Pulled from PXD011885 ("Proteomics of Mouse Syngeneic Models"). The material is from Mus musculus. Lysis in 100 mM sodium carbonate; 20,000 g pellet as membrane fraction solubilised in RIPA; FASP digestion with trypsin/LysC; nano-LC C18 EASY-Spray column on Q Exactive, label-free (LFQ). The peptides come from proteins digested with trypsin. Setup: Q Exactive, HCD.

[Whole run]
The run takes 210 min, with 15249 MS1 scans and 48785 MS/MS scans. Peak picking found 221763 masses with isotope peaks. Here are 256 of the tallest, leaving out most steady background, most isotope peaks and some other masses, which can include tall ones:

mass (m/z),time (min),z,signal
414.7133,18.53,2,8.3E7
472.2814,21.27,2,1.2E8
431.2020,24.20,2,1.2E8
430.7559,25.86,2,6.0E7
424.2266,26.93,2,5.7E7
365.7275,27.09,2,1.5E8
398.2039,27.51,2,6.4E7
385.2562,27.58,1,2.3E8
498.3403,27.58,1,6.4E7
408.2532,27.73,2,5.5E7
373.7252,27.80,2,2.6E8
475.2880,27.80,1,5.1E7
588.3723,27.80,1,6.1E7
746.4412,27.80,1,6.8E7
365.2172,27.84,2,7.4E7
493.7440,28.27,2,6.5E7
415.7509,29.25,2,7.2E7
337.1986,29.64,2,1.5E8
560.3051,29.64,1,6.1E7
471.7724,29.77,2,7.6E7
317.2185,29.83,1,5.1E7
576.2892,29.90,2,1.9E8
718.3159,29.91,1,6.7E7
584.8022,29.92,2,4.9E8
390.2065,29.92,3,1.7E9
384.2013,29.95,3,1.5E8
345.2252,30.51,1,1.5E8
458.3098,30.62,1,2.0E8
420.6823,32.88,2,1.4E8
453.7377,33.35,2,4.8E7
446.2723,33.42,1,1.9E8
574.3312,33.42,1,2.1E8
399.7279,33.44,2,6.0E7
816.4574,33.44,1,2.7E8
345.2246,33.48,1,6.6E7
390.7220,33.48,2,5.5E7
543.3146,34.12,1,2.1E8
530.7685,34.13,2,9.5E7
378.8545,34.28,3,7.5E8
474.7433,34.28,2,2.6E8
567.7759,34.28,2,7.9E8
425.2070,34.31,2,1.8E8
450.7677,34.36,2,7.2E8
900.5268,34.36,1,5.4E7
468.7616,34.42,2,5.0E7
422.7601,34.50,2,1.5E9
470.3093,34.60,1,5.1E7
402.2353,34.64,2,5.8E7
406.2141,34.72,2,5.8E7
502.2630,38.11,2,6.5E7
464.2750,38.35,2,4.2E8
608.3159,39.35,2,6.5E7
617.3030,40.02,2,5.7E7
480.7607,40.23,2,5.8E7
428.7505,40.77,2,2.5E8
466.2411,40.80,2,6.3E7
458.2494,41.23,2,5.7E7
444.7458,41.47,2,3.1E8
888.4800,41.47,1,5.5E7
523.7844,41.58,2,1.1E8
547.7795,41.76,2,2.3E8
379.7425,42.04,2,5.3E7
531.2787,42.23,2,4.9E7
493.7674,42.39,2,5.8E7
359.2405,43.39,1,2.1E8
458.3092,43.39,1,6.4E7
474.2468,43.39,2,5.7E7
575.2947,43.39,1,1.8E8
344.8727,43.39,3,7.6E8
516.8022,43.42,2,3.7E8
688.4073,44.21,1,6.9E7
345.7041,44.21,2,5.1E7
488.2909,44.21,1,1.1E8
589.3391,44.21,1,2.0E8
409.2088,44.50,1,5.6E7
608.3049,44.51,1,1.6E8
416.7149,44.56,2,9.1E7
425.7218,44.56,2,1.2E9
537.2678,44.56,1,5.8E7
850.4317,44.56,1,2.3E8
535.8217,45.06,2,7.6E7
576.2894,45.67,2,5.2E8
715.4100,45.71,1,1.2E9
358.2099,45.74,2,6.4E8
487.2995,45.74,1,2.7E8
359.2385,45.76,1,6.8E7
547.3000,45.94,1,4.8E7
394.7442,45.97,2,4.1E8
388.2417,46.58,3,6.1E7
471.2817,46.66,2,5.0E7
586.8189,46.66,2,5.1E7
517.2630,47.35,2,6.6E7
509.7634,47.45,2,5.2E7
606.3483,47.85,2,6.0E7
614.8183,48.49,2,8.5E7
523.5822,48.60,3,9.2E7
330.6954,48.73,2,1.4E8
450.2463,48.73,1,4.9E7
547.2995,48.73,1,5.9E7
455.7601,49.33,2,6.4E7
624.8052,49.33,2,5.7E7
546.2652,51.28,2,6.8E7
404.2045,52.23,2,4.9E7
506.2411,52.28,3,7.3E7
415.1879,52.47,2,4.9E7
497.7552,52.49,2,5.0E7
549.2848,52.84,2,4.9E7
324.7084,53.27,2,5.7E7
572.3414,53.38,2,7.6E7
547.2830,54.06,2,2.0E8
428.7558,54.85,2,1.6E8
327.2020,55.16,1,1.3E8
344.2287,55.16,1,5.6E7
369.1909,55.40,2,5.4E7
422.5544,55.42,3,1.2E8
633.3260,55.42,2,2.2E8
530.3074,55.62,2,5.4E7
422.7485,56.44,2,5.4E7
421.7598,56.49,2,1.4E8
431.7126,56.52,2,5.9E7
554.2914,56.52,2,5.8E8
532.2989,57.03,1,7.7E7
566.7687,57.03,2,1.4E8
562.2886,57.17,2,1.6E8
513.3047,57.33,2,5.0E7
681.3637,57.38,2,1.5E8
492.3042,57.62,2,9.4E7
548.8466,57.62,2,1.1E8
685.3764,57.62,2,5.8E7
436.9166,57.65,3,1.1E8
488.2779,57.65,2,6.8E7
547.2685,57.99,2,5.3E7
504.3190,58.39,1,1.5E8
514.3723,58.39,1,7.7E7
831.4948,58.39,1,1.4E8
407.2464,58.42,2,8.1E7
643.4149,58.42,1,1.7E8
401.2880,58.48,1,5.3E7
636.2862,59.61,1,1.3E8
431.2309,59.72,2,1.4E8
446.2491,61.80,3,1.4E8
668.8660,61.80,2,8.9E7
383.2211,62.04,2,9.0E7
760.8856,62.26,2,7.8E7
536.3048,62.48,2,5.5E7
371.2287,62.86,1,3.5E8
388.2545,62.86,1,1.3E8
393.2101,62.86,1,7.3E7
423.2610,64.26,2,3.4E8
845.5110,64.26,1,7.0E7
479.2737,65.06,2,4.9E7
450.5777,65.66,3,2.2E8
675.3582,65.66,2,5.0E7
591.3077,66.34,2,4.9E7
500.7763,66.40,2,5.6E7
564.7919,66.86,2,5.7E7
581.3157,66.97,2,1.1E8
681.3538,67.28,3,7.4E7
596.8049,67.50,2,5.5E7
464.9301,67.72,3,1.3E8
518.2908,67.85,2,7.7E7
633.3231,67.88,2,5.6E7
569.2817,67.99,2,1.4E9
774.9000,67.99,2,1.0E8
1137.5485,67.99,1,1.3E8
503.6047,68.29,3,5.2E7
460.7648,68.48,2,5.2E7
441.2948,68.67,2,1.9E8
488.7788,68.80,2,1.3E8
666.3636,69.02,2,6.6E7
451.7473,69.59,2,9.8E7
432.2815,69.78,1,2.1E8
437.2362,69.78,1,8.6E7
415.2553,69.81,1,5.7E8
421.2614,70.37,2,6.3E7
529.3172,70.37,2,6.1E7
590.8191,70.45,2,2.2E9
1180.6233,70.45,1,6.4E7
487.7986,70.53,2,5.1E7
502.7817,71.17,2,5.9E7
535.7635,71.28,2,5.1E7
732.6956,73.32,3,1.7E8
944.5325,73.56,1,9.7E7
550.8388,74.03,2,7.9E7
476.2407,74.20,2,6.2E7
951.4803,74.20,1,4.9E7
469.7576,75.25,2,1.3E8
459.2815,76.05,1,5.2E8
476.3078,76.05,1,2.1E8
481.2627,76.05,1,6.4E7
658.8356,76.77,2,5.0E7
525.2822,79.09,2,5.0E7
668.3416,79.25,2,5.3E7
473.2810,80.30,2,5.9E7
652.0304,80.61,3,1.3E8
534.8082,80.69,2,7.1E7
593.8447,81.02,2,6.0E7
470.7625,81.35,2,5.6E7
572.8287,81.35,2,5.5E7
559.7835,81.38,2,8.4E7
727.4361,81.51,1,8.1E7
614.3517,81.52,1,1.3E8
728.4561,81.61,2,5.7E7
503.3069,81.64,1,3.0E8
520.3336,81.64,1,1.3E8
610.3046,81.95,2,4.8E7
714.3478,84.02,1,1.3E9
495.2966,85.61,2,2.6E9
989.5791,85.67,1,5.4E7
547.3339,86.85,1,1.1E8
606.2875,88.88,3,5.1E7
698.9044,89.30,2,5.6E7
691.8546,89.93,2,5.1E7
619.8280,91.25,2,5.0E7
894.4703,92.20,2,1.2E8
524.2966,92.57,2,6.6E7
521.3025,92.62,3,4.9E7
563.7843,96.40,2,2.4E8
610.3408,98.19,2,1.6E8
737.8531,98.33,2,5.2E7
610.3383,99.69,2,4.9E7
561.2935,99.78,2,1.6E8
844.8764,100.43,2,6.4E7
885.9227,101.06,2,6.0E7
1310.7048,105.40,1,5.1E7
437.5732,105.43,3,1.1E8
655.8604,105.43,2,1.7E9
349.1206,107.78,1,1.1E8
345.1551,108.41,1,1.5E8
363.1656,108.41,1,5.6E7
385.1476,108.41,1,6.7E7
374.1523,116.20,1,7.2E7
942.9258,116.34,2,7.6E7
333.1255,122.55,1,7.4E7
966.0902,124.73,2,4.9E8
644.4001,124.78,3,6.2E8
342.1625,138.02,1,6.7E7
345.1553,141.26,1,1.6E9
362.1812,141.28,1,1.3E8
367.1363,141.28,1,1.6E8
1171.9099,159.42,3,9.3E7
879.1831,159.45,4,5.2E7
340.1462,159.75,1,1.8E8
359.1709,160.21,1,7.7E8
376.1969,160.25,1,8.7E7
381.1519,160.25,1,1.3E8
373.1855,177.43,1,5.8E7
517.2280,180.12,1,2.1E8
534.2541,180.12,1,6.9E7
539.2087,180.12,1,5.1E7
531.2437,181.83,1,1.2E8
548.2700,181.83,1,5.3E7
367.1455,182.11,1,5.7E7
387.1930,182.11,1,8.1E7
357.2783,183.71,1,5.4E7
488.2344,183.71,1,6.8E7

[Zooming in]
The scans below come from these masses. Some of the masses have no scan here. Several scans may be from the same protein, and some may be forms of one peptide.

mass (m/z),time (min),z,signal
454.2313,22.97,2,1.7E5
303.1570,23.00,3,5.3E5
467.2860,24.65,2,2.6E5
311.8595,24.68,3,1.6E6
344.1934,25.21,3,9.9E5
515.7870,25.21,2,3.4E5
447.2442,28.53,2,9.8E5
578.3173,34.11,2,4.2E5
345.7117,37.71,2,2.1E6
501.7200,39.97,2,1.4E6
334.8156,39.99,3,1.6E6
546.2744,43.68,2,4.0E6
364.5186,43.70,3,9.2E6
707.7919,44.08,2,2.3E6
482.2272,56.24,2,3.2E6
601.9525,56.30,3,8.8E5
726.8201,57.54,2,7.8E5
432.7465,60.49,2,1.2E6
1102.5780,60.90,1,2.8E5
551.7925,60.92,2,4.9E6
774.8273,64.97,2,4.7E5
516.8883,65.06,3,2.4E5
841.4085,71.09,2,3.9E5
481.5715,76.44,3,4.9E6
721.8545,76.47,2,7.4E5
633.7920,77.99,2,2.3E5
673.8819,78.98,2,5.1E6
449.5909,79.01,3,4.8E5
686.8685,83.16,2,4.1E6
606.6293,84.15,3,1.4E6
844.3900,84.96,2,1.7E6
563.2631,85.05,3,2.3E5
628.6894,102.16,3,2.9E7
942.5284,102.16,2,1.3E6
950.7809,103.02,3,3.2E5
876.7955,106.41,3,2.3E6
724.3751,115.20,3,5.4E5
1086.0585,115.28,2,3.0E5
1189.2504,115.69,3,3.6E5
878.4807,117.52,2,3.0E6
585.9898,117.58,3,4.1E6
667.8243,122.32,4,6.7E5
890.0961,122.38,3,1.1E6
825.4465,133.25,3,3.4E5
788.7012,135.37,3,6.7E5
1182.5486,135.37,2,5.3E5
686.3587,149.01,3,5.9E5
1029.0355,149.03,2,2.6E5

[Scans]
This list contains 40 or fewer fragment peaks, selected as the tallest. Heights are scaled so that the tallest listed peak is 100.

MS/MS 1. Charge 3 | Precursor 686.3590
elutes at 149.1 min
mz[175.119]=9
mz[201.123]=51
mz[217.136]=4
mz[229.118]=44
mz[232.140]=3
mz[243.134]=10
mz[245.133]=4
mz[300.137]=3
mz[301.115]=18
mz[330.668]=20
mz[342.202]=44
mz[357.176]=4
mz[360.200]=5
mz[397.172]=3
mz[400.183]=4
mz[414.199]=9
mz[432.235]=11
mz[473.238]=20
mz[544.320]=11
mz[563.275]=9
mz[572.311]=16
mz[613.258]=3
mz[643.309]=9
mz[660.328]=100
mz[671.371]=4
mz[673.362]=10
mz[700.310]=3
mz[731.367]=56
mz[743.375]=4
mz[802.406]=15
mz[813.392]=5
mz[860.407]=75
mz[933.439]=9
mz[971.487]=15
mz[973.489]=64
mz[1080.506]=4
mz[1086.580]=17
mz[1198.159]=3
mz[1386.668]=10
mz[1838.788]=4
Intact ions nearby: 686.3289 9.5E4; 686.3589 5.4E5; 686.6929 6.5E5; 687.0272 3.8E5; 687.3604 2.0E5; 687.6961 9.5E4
Fragment ions: 175.119 (y1), 201.123 (a2), 217.136 (internal LM-CO), 229.118 (b2), 243.134 (internal EI), 245.133 (internal LM), 300.137 (internal APM), 301.115 (internal GNE), 330.668 (y5(2+)), 342.202 (b3), 357.176 (internal NEI), 400.183 (internal VGNE), 414.199 (internal GNEI), 432.235 (y3), 473.238 (b4), 544.320 (a5), 563.275 (y4), 572.311 (b5), 643.309 (y5-NH3), 660.328 (y5), 671.371 (b6), 731.367 (y6), 743.375 (y13(2+)), 860.407 (y7), 971.487 (b9), 973.489 (y8), 1086.580 (y9), 1386.668 (y12)
Shortlist: {"DILMVVGNEIIEAPMAWR": "99%"}

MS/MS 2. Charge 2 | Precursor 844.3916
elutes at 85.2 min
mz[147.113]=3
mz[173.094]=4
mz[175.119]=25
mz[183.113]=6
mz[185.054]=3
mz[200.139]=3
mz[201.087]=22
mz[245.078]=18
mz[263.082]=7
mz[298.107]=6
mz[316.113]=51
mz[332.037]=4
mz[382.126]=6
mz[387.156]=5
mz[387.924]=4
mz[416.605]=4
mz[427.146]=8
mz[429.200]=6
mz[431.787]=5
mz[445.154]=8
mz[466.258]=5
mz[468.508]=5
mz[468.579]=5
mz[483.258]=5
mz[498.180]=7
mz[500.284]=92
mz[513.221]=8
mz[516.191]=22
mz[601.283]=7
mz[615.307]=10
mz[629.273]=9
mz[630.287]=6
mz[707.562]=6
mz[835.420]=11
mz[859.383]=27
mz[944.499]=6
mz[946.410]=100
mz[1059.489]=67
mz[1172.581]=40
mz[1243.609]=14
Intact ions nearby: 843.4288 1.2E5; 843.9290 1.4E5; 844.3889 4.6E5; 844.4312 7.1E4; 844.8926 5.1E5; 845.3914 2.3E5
Fragment ions: 173.094 (a2), 175.119 (y1), 201.087 (b2), 245.078 (internal ED), 298.107 (b3-H2O), 316.113 (b3), 427.146 (b4-H2O), 429.200 (internal DEAL), 445.154 (b4), 483.258 (y4-NH3), 498.180 (b5-H2O), 500.284 (y4), 516.191 (b5), 601.283 (a6), 615.307 (y5), 629.273 (b6), 859.383 (y7), 946.410 (y8), 1059.489 (y9), 1172.581 (y10), 1243.609 (y11)
Shortlist: {"AEDEALLSEDDPIDR": "99%"}

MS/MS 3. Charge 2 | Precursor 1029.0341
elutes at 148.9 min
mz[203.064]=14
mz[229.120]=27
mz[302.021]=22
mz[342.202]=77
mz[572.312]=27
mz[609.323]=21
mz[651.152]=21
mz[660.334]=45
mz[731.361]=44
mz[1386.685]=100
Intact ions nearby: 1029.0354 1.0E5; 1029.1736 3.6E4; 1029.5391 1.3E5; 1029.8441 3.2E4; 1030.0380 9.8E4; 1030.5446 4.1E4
The same neutral mass as scan 1, at another charge and at about the same time. Recurring here: that scan's b2, b3, b5, y5, y6 and y12.
Fragment ions: 229.120 (b2), 342.202 (b3), 572.312 (b5), 660.334 (y5), 731.361 (y6), 1386.685 (y12)
Shortlist: {"DILMVVGNEIIEAPMAWR": "90%"}

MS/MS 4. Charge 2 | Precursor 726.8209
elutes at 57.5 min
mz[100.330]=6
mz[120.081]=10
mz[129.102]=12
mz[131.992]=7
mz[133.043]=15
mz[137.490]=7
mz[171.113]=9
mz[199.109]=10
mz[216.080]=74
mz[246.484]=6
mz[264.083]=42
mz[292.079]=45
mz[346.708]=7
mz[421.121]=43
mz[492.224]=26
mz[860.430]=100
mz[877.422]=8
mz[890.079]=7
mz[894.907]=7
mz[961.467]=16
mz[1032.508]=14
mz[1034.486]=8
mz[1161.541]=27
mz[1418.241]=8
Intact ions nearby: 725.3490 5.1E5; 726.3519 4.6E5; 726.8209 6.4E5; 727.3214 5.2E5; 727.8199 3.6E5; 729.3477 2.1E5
Fragment ions: 129.102 (y1-H2O), 133.043 (a1), 171.113 (internal TP-CO), 199.109 (internal TP), 264.083 (a2), 292.079 (b2), 421.121 (b3), 492.224 (y4), 860.430 (y8), 1032.508 (y10)
Shortlist: {"C[Carbamidomethyl]MEATPSLAC[Carbamidomethyl]ANK": "90%"}

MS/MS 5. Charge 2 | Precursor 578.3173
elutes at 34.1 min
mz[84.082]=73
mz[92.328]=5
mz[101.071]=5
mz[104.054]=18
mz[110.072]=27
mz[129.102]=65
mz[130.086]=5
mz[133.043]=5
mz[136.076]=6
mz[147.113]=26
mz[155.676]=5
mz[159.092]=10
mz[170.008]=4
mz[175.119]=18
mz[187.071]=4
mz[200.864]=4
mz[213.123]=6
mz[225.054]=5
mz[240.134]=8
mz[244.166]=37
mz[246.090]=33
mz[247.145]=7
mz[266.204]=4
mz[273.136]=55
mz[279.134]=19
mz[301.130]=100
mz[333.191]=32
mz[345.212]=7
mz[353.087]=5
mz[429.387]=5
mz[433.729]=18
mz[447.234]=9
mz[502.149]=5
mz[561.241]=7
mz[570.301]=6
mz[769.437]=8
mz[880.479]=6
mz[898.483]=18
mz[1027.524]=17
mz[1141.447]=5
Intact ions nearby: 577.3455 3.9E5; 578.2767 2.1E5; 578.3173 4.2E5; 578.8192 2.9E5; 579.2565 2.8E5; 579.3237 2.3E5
Fragment ions: 84.082 (imm K-NH3), 129.102 (y1-H2O), 130.086 (y1-NH3), 147.113 (y1), 240.134 (b2-H2O), 244.166 (y2), 345.212 (y3), 769.437 (y7), 880.479 (y8-H2O), 898.483 (y8), 1027.524 (y9)
Shortlist: {"KEEPVEVTPK": "99%"}

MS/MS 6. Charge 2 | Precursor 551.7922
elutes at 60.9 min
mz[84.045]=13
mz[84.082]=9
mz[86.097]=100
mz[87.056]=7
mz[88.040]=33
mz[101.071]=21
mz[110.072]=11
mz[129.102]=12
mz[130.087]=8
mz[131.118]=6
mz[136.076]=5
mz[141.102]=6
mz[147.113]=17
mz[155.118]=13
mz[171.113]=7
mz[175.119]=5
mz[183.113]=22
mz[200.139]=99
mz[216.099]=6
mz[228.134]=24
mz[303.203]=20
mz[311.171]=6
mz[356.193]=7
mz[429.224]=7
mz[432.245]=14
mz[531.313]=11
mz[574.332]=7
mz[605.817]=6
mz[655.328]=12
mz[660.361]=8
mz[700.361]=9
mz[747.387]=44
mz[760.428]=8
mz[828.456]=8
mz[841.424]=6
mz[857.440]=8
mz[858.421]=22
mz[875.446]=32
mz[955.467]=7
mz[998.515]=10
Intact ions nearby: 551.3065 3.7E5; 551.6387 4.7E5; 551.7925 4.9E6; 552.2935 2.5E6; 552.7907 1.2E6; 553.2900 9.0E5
Fragment ions: 84.045 (imm E-H2O), 84.082 (imm K-NH3), 86.097 (imm L/I), 87.056 (a1), 101.071 (imm Q), 129.102 (y1-H2O), 130.087 (y1-NH3), 147.113 (y1), 200.139 (a2), 216.099 (internal QS), 228.134 (b2), 303.203 (y3), 356.193 (b3), 429.224 (y8-H2O(2+)), 432.245 (y4), 531.313 (y5), 660.361 (y6), 747.387 (y7), 857.440 (y8-H2O), 858.421 (y8-NH3), 875.446 (y8)
Shortlist: {"NLQSEVEGVK": "99%"}

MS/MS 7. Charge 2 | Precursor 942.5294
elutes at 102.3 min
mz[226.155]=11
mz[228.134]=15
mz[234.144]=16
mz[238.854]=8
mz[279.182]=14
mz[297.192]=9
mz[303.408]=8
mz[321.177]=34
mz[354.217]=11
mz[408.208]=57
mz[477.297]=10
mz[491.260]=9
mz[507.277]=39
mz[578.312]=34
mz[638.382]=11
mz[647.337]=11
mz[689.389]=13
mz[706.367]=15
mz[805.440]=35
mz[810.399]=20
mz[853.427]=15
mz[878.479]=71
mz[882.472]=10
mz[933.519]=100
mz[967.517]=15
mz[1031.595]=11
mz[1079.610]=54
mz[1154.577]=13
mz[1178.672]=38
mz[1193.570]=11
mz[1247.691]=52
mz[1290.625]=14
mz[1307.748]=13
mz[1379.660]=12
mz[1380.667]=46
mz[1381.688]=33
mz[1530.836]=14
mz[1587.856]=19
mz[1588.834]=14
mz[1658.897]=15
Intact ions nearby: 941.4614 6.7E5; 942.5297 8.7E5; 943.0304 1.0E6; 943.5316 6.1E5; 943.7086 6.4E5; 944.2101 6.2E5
Fragment ions: 226.155 (b2), 228.134 (internal VQ), 234.144 (y2), 279.182 (b3-H2O), 297.192 (b3), 321.177 (y3), 354.217 (b4), 408.208 (y4), 507.277 (y5), 578.312 (y6), 689.389 (b14(2+)), 706.367 (y7), 805.440 (y8), 878.479 (y18(2+)), 933.519 (precursor-H2O(2+)), 1031.595 (y10), 1079.610 (b11), 1178.672 (b12), 1247.691 (y12), 1530.836 (y15), 1587.856 (y16), 1658.897 (y17)
Shortlist: {"KPAGPSVSELIVQAVSSSK": "99%"}

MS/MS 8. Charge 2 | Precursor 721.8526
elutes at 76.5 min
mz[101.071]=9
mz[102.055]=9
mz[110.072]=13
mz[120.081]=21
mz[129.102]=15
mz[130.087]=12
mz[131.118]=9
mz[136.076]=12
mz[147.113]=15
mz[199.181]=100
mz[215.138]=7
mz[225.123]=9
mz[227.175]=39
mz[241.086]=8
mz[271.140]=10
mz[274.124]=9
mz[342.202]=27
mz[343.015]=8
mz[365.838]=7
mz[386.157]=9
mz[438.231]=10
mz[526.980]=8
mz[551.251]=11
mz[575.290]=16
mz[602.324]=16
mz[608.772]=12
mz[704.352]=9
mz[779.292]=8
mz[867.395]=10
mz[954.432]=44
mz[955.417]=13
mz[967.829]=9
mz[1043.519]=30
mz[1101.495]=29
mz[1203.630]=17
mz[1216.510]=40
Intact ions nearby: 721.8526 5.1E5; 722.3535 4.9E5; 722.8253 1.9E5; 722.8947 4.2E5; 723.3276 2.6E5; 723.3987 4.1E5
Fragment ions: 101.071 (imm Q), 102.055 (imm E), 110.072 (imm H), 120.081 (imm F), 129.102 (y1-H2O), 130.087 (y1-NH3), 136.076 (imm Y), 147.113 (y1), 199.181 (a2), 227.175 (b2), 342.202 (b3), 438.231 (y3), 551.251 (y8(2+)), 575.290 (y4), 608.772 (y9(2+)), 867.395 (y6), 954.432 (y7), 1101.495 (y8), 1216.510 (y9)
Shortlist: {"LLDFSYEHYQK": "99%"}

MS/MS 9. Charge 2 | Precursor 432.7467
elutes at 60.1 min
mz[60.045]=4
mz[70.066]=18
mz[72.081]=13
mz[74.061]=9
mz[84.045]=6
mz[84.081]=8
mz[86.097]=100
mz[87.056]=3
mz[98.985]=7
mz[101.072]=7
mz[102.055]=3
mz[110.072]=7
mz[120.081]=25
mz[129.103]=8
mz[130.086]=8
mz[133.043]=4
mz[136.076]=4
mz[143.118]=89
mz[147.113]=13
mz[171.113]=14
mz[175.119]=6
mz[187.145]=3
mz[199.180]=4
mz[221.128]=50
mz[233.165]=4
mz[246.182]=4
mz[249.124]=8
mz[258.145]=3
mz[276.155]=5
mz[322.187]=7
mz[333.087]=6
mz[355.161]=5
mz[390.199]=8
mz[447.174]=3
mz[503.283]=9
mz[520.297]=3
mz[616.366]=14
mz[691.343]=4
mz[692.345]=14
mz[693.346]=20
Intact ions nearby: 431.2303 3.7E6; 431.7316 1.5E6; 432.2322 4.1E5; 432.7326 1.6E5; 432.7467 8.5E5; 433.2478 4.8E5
Fragment ions: 74.061 (a1), 84.045 (imm E-H2O), 84.081 (imm K-NH3), 86.097 (imm L/I), 87.056 (imm N), 102.055 (imm E), 120.081 (imm F), 129.103 (y1-H2O), 130.086 (y1-NH3), 147.113 (y1), 221.128 (a2), 249.124 (b2), 258.145 (y2-H2O), 276.155 (y2), 390.199 (y3), 503.283 (y4), 616.366 (y5)
Shortlist: {"TFILNEK": "99%"}

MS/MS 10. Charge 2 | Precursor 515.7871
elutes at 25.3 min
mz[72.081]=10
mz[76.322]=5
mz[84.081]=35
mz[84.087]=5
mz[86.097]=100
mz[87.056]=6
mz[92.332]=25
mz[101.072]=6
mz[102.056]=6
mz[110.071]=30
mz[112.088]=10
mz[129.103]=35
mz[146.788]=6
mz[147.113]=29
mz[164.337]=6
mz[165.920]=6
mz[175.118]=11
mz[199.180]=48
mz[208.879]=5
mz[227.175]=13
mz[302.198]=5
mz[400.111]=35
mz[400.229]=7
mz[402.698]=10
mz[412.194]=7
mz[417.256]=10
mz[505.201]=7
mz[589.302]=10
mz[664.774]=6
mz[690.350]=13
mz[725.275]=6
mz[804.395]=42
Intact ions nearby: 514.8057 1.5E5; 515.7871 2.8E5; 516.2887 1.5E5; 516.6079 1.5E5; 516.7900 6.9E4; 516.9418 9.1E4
Fragment ions: 84.081 (imm K-NH3), 86.097 (imm L/I), 87.056 (imm N), 112.088 (imm R-NH3), 129.103 (y1-H2O), 147.113 (y1), 199.180 (a2), 227.175 (b2), 400.229 (y3-NH3), 402.698 (y7(2+)), 417.256 (y3), 589.302 (y5), 690.350 (y6), 804.395 (y7)
Shortlist: {"LLNTGDNRK": "99%"}

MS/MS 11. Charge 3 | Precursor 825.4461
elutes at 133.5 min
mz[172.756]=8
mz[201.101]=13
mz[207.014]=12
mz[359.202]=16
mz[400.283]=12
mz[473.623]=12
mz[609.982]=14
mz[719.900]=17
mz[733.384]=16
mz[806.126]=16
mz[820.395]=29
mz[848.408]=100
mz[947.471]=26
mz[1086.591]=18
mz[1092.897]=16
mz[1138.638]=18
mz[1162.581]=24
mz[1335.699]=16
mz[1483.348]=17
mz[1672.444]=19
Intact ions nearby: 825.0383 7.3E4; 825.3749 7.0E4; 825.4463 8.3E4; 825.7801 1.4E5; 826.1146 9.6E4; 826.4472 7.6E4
Fragment ions: 733.384 (y7), 848.408 (y8), 947.471 (y9), 1086.591 (b10), 1162.581 (y11)
Shortlist: {"LGLTAQPELYLLNTVDADSVVSR": "60%"}

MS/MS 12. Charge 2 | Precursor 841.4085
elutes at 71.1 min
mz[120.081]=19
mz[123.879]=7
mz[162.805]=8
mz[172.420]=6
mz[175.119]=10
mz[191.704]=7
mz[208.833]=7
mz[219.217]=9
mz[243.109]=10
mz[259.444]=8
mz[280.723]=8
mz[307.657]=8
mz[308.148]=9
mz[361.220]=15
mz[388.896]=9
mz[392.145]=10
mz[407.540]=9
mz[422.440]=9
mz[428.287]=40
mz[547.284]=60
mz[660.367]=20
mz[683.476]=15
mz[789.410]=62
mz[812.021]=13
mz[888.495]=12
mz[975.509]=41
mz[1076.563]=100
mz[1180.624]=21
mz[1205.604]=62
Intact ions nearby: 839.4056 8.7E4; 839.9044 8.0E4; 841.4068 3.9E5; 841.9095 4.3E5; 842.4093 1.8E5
Fragment ions: 120.081 (imm F), 175.119 (y1), 243.109 (internal NQ), 361.220 (y3), 547.284 (y5), 660.367 (y6), 789.410 (y7), 975.509 (y9), 1076.563 (y10), 1205.604 (y11)
Shortlist: {"FSNQETSVEIGESVR": "99%"}

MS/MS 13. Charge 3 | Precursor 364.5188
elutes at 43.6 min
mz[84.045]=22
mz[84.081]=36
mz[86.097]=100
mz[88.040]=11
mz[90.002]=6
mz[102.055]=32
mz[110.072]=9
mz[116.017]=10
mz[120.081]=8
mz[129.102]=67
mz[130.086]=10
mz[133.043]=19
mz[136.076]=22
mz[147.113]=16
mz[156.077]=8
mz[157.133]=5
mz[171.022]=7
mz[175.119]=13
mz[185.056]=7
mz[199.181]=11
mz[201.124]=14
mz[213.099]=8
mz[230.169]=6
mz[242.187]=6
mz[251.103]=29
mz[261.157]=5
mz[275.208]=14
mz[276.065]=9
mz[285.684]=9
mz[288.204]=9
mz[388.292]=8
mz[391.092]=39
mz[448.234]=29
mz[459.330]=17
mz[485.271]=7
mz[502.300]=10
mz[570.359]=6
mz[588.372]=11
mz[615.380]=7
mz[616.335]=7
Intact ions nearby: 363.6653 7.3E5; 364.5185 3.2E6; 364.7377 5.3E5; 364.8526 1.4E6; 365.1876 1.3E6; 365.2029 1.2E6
Fragment ions: 84.045 (imm E-H2O), 84.081 (imm K-NH3), 86.097 (imm L/I), 88.040 (imm D), 102.055 (imm E), 129.102 (y1-H2O), 130.086 (y1-NH3), 133.043 (a1), 147.113 (y1), 230.169 (y4(2+)), 275.208 (y2), 276.065 (b2), 285.684 (y5-H2O(2+)), 388.292 (y3), 391.092 (b3), 459.330 (y4), 570.359 (y5-H2O), 588.372 (y5)
Shortlist: {"C[Carbamidomethyl]DDLEALKK": "99%"}

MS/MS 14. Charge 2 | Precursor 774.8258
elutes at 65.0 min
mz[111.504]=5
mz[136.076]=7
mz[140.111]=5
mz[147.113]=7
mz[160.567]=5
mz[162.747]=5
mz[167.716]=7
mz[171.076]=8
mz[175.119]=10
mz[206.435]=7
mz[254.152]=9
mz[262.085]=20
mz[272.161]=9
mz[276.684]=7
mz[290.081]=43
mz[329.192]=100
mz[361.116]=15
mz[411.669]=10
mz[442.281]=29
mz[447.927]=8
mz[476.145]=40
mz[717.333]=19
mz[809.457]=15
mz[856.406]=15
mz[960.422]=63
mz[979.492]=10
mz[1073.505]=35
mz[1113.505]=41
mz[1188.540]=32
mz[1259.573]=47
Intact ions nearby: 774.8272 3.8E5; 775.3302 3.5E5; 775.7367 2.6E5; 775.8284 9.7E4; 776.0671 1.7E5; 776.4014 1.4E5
Fragment ions: 175.119 (y1), 262.085 (a2), 290.081 (b2), 329.192 (y3), 361.116 (b3), 442.281 (y4), 476.145 (b4), 717.333 (y6), 960.422 (y8), 1073.505 (y9), 1188.540 (y10), 1259.573 (y11)
Shortlist: {"C[Carbamidomethyl]EADINEC[Carbamidomethyl]DIPGR": "99%"}

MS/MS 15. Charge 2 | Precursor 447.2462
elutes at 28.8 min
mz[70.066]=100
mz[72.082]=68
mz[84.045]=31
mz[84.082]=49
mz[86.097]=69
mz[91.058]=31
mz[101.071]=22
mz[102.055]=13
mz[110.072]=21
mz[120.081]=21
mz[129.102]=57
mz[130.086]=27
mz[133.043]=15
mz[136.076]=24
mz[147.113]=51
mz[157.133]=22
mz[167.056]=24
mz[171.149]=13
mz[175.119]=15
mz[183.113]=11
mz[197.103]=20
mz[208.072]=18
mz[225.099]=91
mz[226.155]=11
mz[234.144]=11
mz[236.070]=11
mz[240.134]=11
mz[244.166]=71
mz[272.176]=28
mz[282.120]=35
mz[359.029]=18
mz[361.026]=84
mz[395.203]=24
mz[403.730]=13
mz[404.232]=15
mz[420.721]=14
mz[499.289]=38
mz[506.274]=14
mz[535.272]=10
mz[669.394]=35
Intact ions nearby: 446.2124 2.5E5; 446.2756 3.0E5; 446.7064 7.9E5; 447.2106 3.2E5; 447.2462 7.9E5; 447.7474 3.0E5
Fragment ions: 70.066 (imm P), 84.082 (imm K-NH3), 86.097 (imm L/I), 110.072 (imm H), 129.102 (y1-H2O), 130.086 (y1-NH3), 147.113 (y1), 197.103 (a2), 225.099 (b2), 226.155 (y2-H2O), 244.166 (y2), 282.120 (b3), 395.203 (b4), 403.730 (y8(2+)), 499.289 (y5), 669.394 (y7)
Shortlist: {"SHGIPASPK": "99%"}

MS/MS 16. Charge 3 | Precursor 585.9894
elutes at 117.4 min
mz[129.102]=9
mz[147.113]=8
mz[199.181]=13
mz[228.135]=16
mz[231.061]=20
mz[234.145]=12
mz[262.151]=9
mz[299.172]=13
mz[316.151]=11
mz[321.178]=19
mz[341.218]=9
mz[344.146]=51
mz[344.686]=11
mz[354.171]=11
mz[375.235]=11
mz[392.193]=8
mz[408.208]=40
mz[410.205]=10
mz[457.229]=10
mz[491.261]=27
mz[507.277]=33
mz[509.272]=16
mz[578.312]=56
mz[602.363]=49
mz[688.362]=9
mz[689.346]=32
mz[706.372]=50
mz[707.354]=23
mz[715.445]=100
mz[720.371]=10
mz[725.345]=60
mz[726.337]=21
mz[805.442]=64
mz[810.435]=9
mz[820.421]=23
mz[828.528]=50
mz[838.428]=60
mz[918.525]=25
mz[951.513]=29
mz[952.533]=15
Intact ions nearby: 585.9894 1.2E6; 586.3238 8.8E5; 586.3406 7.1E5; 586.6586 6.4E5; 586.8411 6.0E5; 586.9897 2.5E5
Compared with scan 7, this peptide measures about 128.10 Da lighter. Shared peaks include scan 7's y2, y3, y4, y5, y6, y7 and y8. Shifted by that mass: that scan's b11 to 951.513 (b10 here).
Fragment ions: 129.102 (y1-H2O), 147.113 (y1), 228.135 (internal VQ), 234.145 (y2), 299.172 (internal VQA), 316.151 (internal VSE), 321.178 (y3), 341.218 (internal IVQ), 344.686 (y7-H2O(2+)), 392.193 (b5-H2O), 408.208 (y4), 410.205 (b5), 491.261 (b6-H2O), 507.277 (y5), 509.272 (b6), 578.312 (y6), 688.362 (y7-H2O), 689.346 (y7-NH3), 706.372 (y7), 725.345 (b8), 805.442 (y8), 810.435 (a9), 820.421 (b9-H2O), 838.428 (b9), 918.525 (y9), 951.513 (b10)
Shortlist: {"PAGPSVSELIVQAVSSSK": "99%"}

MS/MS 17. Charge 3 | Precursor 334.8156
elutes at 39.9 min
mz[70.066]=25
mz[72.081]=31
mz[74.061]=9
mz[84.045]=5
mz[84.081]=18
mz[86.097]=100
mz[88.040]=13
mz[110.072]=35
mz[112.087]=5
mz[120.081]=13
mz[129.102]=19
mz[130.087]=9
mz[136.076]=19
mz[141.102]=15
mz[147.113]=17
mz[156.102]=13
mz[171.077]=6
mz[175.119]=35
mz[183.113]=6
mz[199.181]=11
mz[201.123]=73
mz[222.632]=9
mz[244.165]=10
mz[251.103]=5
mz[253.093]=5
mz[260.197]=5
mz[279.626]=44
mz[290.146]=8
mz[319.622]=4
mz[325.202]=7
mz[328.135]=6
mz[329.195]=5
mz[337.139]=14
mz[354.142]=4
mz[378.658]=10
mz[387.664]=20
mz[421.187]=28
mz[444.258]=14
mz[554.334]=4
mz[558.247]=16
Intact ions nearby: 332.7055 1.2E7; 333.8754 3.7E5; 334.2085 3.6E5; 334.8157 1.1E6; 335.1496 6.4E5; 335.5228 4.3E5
Fragment ions: 74.061 (imm T), 86.097 (imm L/I), 88.040 (a1), 110.072 (imm H), 112.087 (imm R-NH3), 175.119 (y1), 201.123 (a2), 253.093 (internal DH), 279.626 (y4(2+)), 290.146 (y2), 328.135 (y5-H2O(2+)), 337.139 (y5(2+)), 354.142 (internal TDH), 378.658 (y6-H2O(2+)), 387.664 (y6(2+)), 421.187 (y3), 558.247 (y4)
Shortlist: {"DITDHMDR": "99%"}

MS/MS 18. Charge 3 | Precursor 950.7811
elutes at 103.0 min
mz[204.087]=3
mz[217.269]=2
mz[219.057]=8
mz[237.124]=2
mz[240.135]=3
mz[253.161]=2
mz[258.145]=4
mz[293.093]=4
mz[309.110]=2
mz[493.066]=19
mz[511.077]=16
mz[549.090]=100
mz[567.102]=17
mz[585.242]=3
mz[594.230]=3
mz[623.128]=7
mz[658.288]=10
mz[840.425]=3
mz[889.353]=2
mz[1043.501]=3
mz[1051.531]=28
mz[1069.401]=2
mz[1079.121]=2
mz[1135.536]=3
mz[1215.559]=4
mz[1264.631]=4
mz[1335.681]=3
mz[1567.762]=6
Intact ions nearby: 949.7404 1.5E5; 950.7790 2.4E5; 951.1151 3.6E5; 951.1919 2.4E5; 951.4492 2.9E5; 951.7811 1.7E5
Fragment ions: 240.135 (b3-H2O), 258.145 (b3), 1051.531 (y8), 1135.536 (y21(2+)), 1215.559 (y22(2+)), 1264.631 (y10), 1335.681 (y11), 1567.762 (y13)
Shortlist: {"GVTYC[Carbamidomethyl]GESAASSLTMANVPWHEEVVR": "90%"}

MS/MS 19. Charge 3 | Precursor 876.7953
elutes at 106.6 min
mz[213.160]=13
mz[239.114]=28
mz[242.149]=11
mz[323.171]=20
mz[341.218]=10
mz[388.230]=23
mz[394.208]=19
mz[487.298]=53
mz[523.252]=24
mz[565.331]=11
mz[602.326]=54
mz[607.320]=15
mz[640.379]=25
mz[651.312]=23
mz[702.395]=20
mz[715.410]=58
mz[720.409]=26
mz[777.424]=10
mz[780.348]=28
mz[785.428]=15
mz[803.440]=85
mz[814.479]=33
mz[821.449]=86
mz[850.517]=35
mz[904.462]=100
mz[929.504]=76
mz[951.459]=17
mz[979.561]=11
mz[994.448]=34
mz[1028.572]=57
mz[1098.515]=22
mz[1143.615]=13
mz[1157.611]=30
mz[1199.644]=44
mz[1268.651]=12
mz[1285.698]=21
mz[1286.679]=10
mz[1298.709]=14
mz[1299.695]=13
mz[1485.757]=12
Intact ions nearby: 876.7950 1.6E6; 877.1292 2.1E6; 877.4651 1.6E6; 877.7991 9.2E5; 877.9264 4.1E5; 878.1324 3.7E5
Fragment ions: 213.160 (internal VL), 239.114 (b2), 323.171 (internal PPQ), 388.230 (y3), 394.208 (internal PPQA), 487.298 (y4), 523.252 (internal PPQAE), 602.326 (y5), 607.320 (b6), 651.312 (internal PPQAEQ), 702.395 (b7-H2O), 715.410 (y6), 720.409 (b7), 803.440 (b8-H2O), 814.479 (y7), 821.449 (b8), 904.462 (y16(2+)), 929.504 (y8), 1028.572 (y9), 1143.615 (b11), 1157.611 (y10), 1268.651 (y11-NH3), 1485.757 (y13)
Shortlist: {"HTPSLALTPPQAEQEVDVLDVNVR": "99%"}

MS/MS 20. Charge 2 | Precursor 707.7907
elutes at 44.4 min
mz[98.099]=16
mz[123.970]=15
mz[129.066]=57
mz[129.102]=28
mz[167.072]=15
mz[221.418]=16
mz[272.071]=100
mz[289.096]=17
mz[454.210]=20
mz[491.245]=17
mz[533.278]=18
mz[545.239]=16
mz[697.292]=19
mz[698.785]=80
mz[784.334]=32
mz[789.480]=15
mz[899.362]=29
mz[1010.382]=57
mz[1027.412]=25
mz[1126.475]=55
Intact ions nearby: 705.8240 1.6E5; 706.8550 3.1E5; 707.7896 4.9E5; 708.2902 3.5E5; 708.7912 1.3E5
Fragment ions: 129.102 (y1-H2O), 272.071 (b2-NH3), 289.096 (b2), 454.210 (y3), 697.292 (y5), 698.785 (precursor-H2O(2+)), 784.334 (y6), 899.362 (y7), 1010.382 (y8-NH3), 1027.412 (y8), 1126.475 (y9)
Shortlist: {"QC[Carbamidomethyl]VQDSDQC[Carbamidomethyl]FK": "99%"}

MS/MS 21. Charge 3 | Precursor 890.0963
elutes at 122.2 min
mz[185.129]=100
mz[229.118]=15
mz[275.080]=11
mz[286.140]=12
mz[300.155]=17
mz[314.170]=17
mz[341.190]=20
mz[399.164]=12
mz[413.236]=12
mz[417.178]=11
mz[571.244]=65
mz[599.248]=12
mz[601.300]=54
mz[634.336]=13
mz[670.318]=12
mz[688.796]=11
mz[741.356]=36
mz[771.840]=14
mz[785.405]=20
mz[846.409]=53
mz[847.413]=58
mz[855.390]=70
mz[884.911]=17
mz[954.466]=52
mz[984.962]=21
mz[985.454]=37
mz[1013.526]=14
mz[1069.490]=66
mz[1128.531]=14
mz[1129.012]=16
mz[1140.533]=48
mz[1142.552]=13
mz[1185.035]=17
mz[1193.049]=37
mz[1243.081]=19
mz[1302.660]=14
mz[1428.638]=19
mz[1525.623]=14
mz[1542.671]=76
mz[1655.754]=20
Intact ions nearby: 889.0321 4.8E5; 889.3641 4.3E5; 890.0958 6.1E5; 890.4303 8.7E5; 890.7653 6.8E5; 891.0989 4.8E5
Fragment ions: 185.129 (b2), 229.118 (internal VE), 275.080 (internal NC[Carbamidomethyl]), 286.140 (internal VEG), 300.155 (internal AVE), 314.170 (internal AEL), 341.190 (y3), 413.236 (b4), 417.178 (internal VEGM), 571.244 (y5), 601.300 (b6), 670.318 (y6), 741.356 (y7), 771.840 (y14(2+)), 855.390 (y8), 884.911 (y16(2+)), 954.466 (y9), 984.962 (y18(2+)), 1013.526 (b10), 1069.490 (y10), 1128.531 (y21(2+)), 1140.533 (y11), 1193.049 (y22(2+)), 1428.638 (y13), 1525.623 (y14-NH3), 1542.671 (y14), 1655.754 (y15)
Shortlist: {"LAVEGMVAELINC[Carbamidomethyl]QADVNAVDDHGK": "99%"}

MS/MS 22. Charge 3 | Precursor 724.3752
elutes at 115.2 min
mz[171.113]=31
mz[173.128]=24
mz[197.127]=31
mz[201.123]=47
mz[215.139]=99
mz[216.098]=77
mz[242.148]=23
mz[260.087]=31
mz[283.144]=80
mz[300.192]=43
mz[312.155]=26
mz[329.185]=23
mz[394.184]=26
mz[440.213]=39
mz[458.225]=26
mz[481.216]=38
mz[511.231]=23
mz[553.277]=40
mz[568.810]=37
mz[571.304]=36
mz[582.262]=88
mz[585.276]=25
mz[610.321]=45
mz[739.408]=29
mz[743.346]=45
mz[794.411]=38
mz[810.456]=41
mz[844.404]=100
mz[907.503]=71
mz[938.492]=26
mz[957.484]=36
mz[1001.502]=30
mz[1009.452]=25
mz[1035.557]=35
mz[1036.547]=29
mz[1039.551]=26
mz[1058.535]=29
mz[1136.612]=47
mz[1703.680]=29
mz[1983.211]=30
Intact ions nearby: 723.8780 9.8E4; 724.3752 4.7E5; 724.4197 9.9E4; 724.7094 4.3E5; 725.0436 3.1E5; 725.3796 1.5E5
Fragment ions: 215.139 (a2), 260.087 (internal SGD), 312.155 (b3-H2O), 329.185 (internal ISQ), 394.184 (internal ANHA), 440.213 (b4-H2O), 458.225 (b4), 571.304 (b5), 585.276 (y5), 610.321 (b6-H2O), 743.346 (y7), 844.404 (y8), 957.484 (y9), 1058.535 (y10)
Shortlist: {"EISQLGISGDITLTSANHAMI": "90%"}

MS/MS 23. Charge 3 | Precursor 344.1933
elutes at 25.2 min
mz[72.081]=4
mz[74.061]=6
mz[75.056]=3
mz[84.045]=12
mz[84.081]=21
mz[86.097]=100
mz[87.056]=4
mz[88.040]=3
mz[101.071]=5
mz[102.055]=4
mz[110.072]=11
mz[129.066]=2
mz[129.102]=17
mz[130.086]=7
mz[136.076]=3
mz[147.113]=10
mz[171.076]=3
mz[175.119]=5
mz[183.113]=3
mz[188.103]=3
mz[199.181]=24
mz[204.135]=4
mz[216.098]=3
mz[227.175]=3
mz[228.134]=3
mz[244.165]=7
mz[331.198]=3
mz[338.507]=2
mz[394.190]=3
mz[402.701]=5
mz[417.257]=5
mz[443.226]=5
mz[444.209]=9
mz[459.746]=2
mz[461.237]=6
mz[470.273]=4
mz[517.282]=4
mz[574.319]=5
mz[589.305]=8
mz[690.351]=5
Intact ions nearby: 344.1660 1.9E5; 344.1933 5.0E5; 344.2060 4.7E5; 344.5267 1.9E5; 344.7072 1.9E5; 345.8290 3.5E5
The same neutral mass as scan 10, in a different charge state and at about the same time. The peaks in common include scan 10's b2, y1, y3, y5, y6 and y7(2+).
Fragment ions: 74.061 (y1(2+)), 84.081 (imm K-NH3), 86.097 (imm L/I), 87.056 (imm N), 88.040 (imm D), 129.102 (y1-H2O), 130.086 (y1-NH3), 147.113 (y1), 188.103 (internal NT-CO), 199.181 (a2), 216.098 (internal NT), 227.175 (b2), 228.134 (internal LN), 394.190 (y7-NH3(2+)), 402.701 (y7(2+)), 417.257 (y3), 589.305 (y5), 690.351 (y6)
Shortlist: {"LLNTGDNRK": "99%"}

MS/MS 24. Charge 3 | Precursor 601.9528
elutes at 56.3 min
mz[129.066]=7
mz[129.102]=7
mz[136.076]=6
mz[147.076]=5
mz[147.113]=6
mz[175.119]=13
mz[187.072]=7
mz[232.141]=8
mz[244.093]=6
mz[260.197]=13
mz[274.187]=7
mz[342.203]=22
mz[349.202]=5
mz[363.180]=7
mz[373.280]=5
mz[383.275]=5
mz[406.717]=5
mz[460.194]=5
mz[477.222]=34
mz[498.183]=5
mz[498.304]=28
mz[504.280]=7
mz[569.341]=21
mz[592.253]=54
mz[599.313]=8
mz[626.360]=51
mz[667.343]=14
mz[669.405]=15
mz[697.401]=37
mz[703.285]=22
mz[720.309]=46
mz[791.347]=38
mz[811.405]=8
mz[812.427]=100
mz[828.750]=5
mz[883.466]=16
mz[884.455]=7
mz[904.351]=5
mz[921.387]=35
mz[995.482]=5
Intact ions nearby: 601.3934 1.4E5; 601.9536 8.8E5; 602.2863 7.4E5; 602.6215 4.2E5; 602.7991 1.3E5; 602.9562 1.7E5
Fragment ions: 129.066 (internal AG), 175.119 (y1), 187.072 (internal DA), 232.141 (y2), 244.093 (internal QD), 342.203 (internal LLD), 349.202 (b7(2+)), 383.275 (b3), 406.717 (b8(2+)), 498.304 (b4), 569.341 (b5), 626.360 (b6), 669.405 (a7), 697.401 (b7), 812.427 (b8), 883.466 (b9), 904.351 (y8-NH3), 921.387 (y8)
Shortlist: {"RLLDAGADANAQDNM[Oxidation]GR": "99%"}

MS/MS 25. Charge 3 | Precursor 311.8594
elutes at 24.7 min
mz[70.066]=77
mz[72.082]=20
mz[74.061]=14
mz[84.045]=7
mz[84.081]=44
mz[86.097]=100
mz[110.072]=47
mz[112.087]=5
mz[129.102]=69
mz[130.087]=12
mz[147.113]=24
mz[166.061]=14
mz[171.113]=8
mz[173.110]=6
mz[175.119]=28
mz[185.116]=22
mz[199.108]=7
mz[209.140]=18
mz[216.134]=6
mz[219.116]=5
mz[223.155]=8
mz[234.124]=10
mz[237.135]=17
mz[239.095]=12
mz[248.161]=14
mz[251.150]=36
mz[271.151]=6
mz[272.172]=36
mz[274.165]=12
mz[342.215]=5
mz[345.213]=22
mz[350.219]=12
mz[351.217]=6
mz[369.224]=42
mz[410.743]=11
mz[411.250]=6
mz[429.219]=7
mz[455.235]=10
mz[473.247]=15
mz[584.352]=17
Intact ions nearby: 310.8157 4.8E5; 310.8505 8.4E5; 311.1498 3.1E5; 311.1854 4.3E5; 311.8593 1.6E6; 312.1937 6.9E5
Fragment ions: 70.066 (imm P), 72.082 (imm V), 84.081 (imm K-NH3), 86.097 (imm L/I), 110.072 (imm H), 112.087 (imm R-NH3), 175.119 (y1), 185.116 (y3(2+)), 209.140 (internal HV-CO), 216.134 (internal SK), 223.155 (a2), 237.135 (internal HV), 251.150 (b2), 272.172 (y2), 274.165 (y7(3+)), 342.215 (y6(2+)), 350.219 (b3), 351.217 (y3-H2O), 369.224 (y3), 410.743 (y7(2+)), 584.352 (y5)
Shortlist: {"LHVSKPPR": "99%"}

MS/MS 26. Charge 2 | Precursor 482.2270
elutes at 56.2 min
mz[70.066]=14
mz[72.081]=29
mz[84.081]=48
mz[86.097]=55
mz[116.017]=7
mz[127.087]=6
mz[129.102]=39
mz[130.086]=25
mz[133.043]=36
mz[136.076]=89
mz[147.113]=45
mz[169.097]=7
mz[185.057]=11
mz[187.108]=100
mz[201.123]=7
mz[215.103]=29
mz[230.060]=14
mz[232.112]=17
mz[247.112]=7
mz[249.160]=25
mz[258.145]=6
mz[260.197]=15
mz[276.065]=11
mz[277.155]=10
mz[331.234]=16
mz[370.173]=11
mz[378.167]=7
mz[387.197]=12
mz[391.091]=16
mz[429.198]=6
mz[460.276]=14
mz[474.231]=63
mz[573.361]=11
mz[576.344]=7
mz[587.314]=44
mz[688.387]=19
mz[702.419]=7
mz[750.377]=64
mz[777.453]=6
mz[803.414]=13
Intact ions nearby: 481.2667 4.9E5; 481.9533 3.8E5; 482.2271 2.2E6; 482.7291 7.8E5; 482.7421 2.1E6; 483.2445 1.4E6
Relative to scan 13, the neutral mass is about 128.10 Da lighter. Recurring here: that scan's b2, b3 and y1. Moved by the same mass: scan 13's y3 to 260.197 (y2 here), y4 to 331.234 (y3 here), y5 to 460.276 (y4 here).
Fragment ions: 84.081 (imm K-NH3), 86.097 (imm L/I), 129.102 (y1-H2O), 130.086 (y1-NH3), 133.043 (a1), 147.113 (y1), 260.197 (y2), 276.065 (b2), 331.234 (y3), 391.091 (b3), 429.198 (internal DLEA), 460.276 (y4), 573.361 (y5), 688.387 (y6), 803.414 (y7)
Shortlist: {"C[Carbamidomethyl]DDLEALK": "99%"}

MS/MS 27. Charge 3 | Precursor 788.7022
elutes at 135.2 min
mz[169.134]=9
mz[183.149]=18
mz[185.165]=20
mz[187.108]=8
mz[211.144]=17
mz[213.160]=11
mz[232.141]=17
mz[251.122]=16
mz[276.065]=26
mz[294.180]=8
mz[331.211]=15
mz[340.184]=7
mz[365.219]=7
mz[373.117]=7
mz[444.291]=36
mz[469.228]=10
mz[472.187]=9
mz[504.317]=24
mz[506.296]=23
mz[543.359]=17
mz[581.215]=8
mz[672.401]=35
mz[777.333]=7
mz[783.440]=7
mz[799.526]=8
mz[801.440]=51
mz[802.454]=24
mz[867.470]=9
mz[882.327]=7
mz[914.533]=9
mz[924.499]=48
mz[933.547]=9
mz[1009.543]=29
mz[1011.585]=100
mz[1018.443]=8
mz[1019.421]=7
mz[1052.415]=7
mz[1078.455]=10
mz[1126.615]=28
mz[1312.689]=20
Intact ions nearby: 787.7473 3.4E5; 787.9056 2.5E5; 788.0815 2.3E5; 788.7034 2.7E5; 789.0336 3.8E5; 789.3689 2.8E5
Fragment ions: 183.149 (internal PL-CO), 185.165 (internal VI-CO), 187.108 (internal VS), 211.144 (internal PL), 213.160 (internal VI), 232.141 (y2), 276.065 (b2), 331.211 (y3), 340.184 (internal PLE), 373.117 (b3), 444.291 (y4), 469.228 (internal PLEE), 472.187 (b4), 506.296 (y9(2+)), 543.359 (y5), 672.401 (y6), 783.440 (y7-H2O), 801.440 (y7), 914.533 (y8), 1011.585 (y9), 1052.415 (b9), 1126.615 (y10), 1312.689 (y11)
Shortlist: {"DC[Carbamidomethyl]PVSSYNEWDPLEEVIVGR": "99%"}

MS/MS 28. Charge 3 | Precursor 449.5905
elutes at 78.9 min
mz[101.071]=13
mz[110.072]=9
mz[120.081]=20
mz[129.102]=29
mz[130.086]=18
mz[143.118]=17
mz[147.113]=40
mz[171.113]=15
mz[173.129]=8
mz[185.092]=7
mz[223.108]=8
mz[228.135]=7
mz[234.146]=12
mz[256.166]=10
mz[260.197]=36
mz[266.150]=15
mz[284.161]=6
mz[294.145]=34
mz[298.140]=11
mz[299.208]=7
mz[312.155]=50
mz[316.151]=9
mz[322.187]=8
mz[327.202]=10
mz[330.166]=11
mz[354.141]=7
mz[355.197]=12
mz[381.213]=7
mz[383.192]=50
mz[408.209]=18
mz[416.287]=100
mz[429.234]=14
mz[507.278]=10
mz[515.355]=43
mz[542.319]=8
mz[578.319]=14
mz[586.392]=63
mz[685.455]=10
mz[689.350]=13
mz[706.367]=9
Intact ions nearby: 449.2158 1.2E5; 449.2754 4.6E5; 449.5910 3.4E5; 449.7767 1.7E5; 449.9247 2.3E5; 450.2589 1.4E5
Against scan 16, this peptide measures about 409.20 Da lighter. Shared peaks include scan 16's y1, y2, y4, y5, y6 and y7. Moved by the same mass: that scan's b8 to 316.151 (b3 here), b9 to 429.234 (b4 here), b10 to 542.319 (b5 here).
Fragment ions: 101.071 (imm Q), 129.102 (y1-H2O), 130.086 (y1-NH3), 147.113 (y1), 234.146 (y2), 298.140 (b3-H2O), 312.155 (internal SEL-H2O), 316.151 (b3), 330.166 (internal SEL), 408.209 (y4), 429.234 (b4), 507.278 (y5), 542.319 (b5), 578.319 (y6), 689.350 (y7-NH3), 706.367 (y7)
Shortlist: {"VSELIVQAVSSSK": "99%"}

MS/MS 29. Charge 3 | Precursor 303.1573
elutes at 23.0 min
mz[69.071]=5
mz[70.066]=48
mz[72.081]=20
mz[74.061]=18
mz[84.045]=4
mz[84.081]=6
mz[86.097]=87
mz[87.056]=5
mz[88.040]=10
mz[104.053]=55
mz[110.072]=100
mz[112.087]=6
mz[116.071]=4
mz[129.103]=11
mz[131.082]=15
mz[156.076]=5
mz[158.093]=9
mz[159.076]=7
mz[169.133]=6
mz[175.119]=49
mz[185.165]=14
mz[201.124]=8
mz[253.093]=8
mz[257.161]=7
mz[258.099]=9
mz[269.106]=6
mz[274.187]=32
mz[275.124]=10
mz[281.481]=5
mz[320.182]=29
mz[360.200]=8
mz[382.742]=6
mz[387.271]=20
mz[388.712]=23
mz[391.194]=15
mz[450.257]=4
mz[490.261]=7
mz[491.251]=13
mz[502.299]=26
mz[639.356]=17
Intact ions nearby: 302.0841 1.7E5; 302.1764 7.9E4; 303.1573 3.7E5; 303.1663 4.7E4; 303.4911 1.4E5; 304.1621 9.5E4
Fragment ions: 72.081 (imm V), 86.097 (imm L/I), 88.040 (imm D), 104.053 (imm M), 110.072 (imm H), 112.087 (imm R-NH3), 158.093 (y1-NH3), 175.119 (y1), 253.093 (internal HD), 257.161 (y2-NH3), 269.106 (b2), 274.187 (y2), 275.124 (internal HH), 320.182 (y5(2+)), 387.271 (y3), 388.712 (y6(2+)), 502.299 (y4), 639.356 (y5)
Shortlist: {"MHHDIVR": "99%"}

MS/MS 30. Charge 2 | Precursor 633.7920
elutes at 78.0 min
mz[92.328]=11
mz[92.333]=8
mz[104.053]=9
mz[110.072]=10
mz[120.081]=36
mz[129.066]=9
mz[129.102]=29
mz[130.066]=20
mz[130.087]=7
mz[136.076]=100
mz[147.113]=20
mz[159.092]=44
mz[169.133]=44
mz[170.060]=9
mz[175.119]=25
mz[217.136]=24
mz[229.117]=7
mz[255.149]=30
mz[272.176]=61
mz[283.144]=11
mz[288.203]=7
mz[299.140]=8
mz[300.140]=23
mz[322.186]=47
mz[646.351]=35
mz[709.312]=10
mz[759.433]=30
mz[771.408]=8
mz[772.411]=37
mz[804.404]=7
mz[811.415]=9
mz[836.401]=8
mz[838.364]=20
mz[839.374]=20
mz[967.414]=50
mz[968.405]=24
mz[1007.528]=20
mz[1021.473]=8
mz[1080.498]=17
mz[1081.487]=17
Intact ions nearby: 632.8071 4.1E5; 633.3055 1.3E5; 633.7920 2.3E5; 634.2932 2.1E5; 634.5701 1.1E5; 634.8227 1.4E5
Fragment ions: 120.081 (imm F), 159.092 (imm W), 175.119 (y1), 272.176 (a2), 322.186 (y2), 709.312 (y6), 838.364 (y7), 839.374 (y7 isotope), 967.414 (y8), 1080.498 (y9)
Shortlist: {"WLEESANDFR": "99%"}

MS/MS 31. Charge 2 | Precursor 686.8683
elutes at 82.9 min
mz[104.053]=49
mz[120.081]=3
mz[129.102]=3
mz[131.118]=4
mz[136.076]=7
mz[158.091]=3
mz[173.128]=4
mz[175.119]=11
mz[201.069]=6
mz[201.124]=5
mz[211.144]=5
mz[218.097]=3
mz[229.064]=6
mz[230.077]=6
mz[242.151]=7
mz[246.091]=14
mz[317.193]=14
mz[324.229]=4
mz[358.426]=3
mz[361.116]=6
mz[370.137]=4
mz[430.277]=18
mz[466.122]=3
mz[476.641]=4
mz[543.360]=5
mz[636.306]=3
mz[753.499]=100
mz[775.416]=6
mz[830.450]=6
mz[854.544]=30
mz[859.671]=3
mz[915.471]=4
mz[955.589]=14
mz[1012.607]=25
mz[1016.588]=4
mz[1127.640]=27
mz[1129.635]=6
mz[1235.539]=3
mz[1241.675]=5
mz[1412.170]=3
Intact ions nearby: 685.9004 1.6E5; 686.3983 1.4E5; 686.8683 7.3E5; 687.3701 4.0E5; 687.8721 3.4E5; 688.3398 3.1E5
Fragment ions: 104.053 (imm M), 158.091 (y1-NH3), 175.119 (y1), 211.144 (internal PL), 218.097 (a2), 229.064 (b2-NH3), 230.077 (internal ND), 246.091 (b2), 317.193 (y3), 324.229 (internal PLI), 361.116 (b3), 430.277 (y4), 543.360 (y5), 753.499 (y7), 854.544 (y8), 955.589 (y9), 1012.607 (y10), 1127.640 (y11), 1241.675 (y12)
Shortlist: {"MNDGTTPLILAAR": "99%"}

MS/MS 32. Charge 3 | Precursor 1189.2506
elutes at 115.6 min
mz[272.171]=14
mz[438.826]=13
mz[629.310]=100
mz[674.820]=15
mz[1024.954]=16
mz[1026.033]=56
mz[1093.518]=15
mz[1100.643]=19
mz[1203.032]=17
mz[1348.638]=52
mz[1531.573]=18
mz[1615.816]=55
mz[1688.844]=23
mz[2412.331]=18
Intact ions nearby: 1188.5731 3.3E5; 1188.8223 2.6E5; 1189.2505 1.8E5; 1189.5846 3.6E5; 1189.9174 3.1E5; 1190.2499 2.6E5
Fragment ions: 272.171 (y2), 629.310 (y5), 674.820 (y11(2+)), 1026.033 (y19(2+)), 1348.638 (y11), 1615.816 (y14)
Shortlist: {"GSIAQAAGAPQTQSSC[Carbamidomethyl]PPAVAGPLPSMYQIPEMPR": "60%"}

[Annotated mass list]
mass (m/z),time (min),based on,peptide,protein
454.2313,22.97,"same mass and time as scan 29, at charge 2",MHHDIVR,Notch2 (or a close relative)
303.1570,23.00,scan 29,MHHDIVR,Notch2 (or a close relative)
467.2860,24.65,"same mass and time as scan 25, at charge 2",LHVSKPPR,Ncln
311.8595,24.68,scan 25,LHVSKPPR,Ncln
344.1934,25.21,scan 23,LLNTGDNRK,Ptcd3
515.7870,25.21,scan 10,LLNTGDNRK,Ptcd3
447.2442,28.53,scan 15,SHGIPASPK,Itgb1
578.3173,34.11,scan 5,KEEPVEVTPK,Surf6
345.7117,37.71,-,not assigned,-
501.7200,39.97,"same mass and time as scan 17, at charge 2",DITDHMDR,Notch2 (or a close relative)
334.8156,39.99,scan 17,DITDHMDR,Notch2 (or a close relative)
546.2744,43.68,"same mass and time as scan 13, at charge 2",C[Carbamidomethyl]DDLEALKK,Itgb1
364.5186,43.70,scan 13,C[Carbamidomethyl]DDLEALKK,Itgb1
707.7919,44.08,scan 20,QC[Carbamidomethyl]VQDSDQC[Carbamidomethyl]FK,Notch2
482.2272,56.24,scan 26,C[Carbamidomethyl]DDLEALK,Itgb1
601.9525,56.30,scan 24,RLLDAGADANAQDNM[Oxidation]GR,Notch2
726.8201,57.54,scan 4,C[Carbamidomethyl]MEATPSLAC[Carbamidomethyl]ANK,Tyw1
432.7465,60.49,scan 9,TFILNEK,Ptcd3
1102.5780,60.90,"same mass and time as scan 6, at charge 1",NLQSEVEGVK,Vamp8
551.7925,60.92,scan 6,NLQSEVEGVK,Vamp8
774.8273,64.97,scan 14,C[Carbamidomethyl]EADINEC[Carbamidomethyl]DIPGR,Notch2
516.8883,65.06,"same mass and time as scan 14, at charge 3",C[Carbamidomethyl]EADINEC[Carbamidomethyl]DIPGR,Notch2
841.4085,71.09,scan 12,FSNQETSVEIGESVR,Prps2
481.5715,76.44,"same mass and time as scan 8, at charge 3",LLDFSYEHYQK,Ncln
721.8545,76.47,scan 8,LLDFSYEHYQK,Ncln
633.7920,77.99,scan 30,WLEESANDFR,Tyw1
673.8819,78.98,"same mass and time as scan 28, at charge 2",VSELIVQAVSSSK,H1-1
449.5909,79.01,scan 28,VSELIVQAVSSSK,H1-1
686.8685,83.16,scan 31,MNDGTTPLILAAR,Notch2
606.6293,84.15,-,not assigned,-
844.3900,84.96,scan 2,AEDEALLSEDDPIDR,Notch2
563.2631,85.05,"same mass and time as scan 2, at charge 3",AEDEALLSEDDPIDR,Notch2
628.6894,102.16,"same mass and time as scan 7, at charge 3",KPAGPSVSELIVQAVSSSK,H1-1
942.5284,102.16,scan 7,KPAGPSVSELIVQAVSSSK,H1-1
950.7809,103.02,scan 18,GVTYC[Carbamidomethyl]GESAASSLTMANVPWHEEVVR,Tyw1
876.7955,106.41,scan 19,HTPSLALTPPQAEQEVDVLDVNVR,Notch2
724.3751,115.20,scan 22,EISQLGISGDITLTSANHAMI,Lgals3
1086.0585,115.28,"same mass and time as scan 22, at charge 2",EISQLGISGDITLTSANHAMI,Lgals3
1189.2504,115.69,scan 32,GSIAQAAGAPQTQSSC[Carbamidomethyl]PPAVAGPLPSMYQIPEMPR (uncertain),"Notch2, if the peptide is right"
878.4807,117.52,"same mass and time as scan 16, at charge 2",PAGPSVSELIVQAVSSSK,H1-1
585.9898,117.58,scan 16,PAGPSVSELIVQAVSSSK,H1-1
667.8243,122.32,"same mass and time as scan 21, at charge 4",LAVEGMVAELINC[Carbamidomethyl]QADVNAVDDHGK,Notch2
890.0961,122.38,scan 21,LAVEGMVAELINC[Carbamidomethyl]QADVNAVDDHGK,Notch2
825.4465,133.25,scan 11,LGLTAQPELYLLNTVDADSVVSR (uncertain),"Slc11a2, if the peptide is right"
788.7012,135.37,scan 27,DC[Carbamidomethyl]PVSSYNEWDPLEEVIVGR,Gatm
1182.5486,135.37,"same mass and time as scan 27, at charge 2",DC[Carbamidomethyl]PVSSYNEWDPLEEVIVGR,Gatm
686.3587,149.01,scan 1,DILMVVGNEIIEAPMAWR,Gatm
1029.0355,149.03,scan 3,DILMVVGNEIIEAPMAWR,Gatm

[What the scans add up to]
- Scans 1, 3 and 27: 2 peptides of Glycine amidinotransferase, mitochondrial (Gatm, Q9D964). These scans cover residues 63-82 and 170-187 of its 423 residues.
- Scans 2, 14, 17, 19, 20, 21, 24, 29 and 31: 9 peptides of Neurogenic locus notch homolog protein 2 (Notch2, O35516). These scans cover residues 179-191, 1633-1643, 1773-1787, 1802-1825, 1896-1912, 1942-1979, 2038-2045 and 2055-2061 of its 2473 residues. 2 of the peptides could also come from a close relative. Scan 32 may belong here too.
- Scans 4, 18 and 30: 3 peptides of S-adenosyl-L-methionine-dependent tRNA 4-demethylwyosine synthase TYW1 (Tyw1, Q8BJM7). These scans cover residues 146-155, 396-408 and 593-618 of its 721 residues.
- Scans 7, 16 and 28: 3 peptides of Histone H1.1 (H1-1, P43275). These scans cover residues 36-54 of its 213 residues.
- Scans 8 and 25: 2 peptides of BOS complex subunit NCLN (Ncln, Q8VCM8). These scans cover residues 89-99 and 322-329 of its 563 residues.
- Scans 9, 10 and 23: 2 peptides of Small ribosomal subunit protein mS39 (Ptcd3, Q14C51). These scans cover residues 301-307 and 438-446 of its 685 residues.
- Scans 13, 15 and 26: 3 peptides of Integrin beta-1 (Itgb1, P09055). These scans cover residues 64-72 and 468-476 of its 798 residues.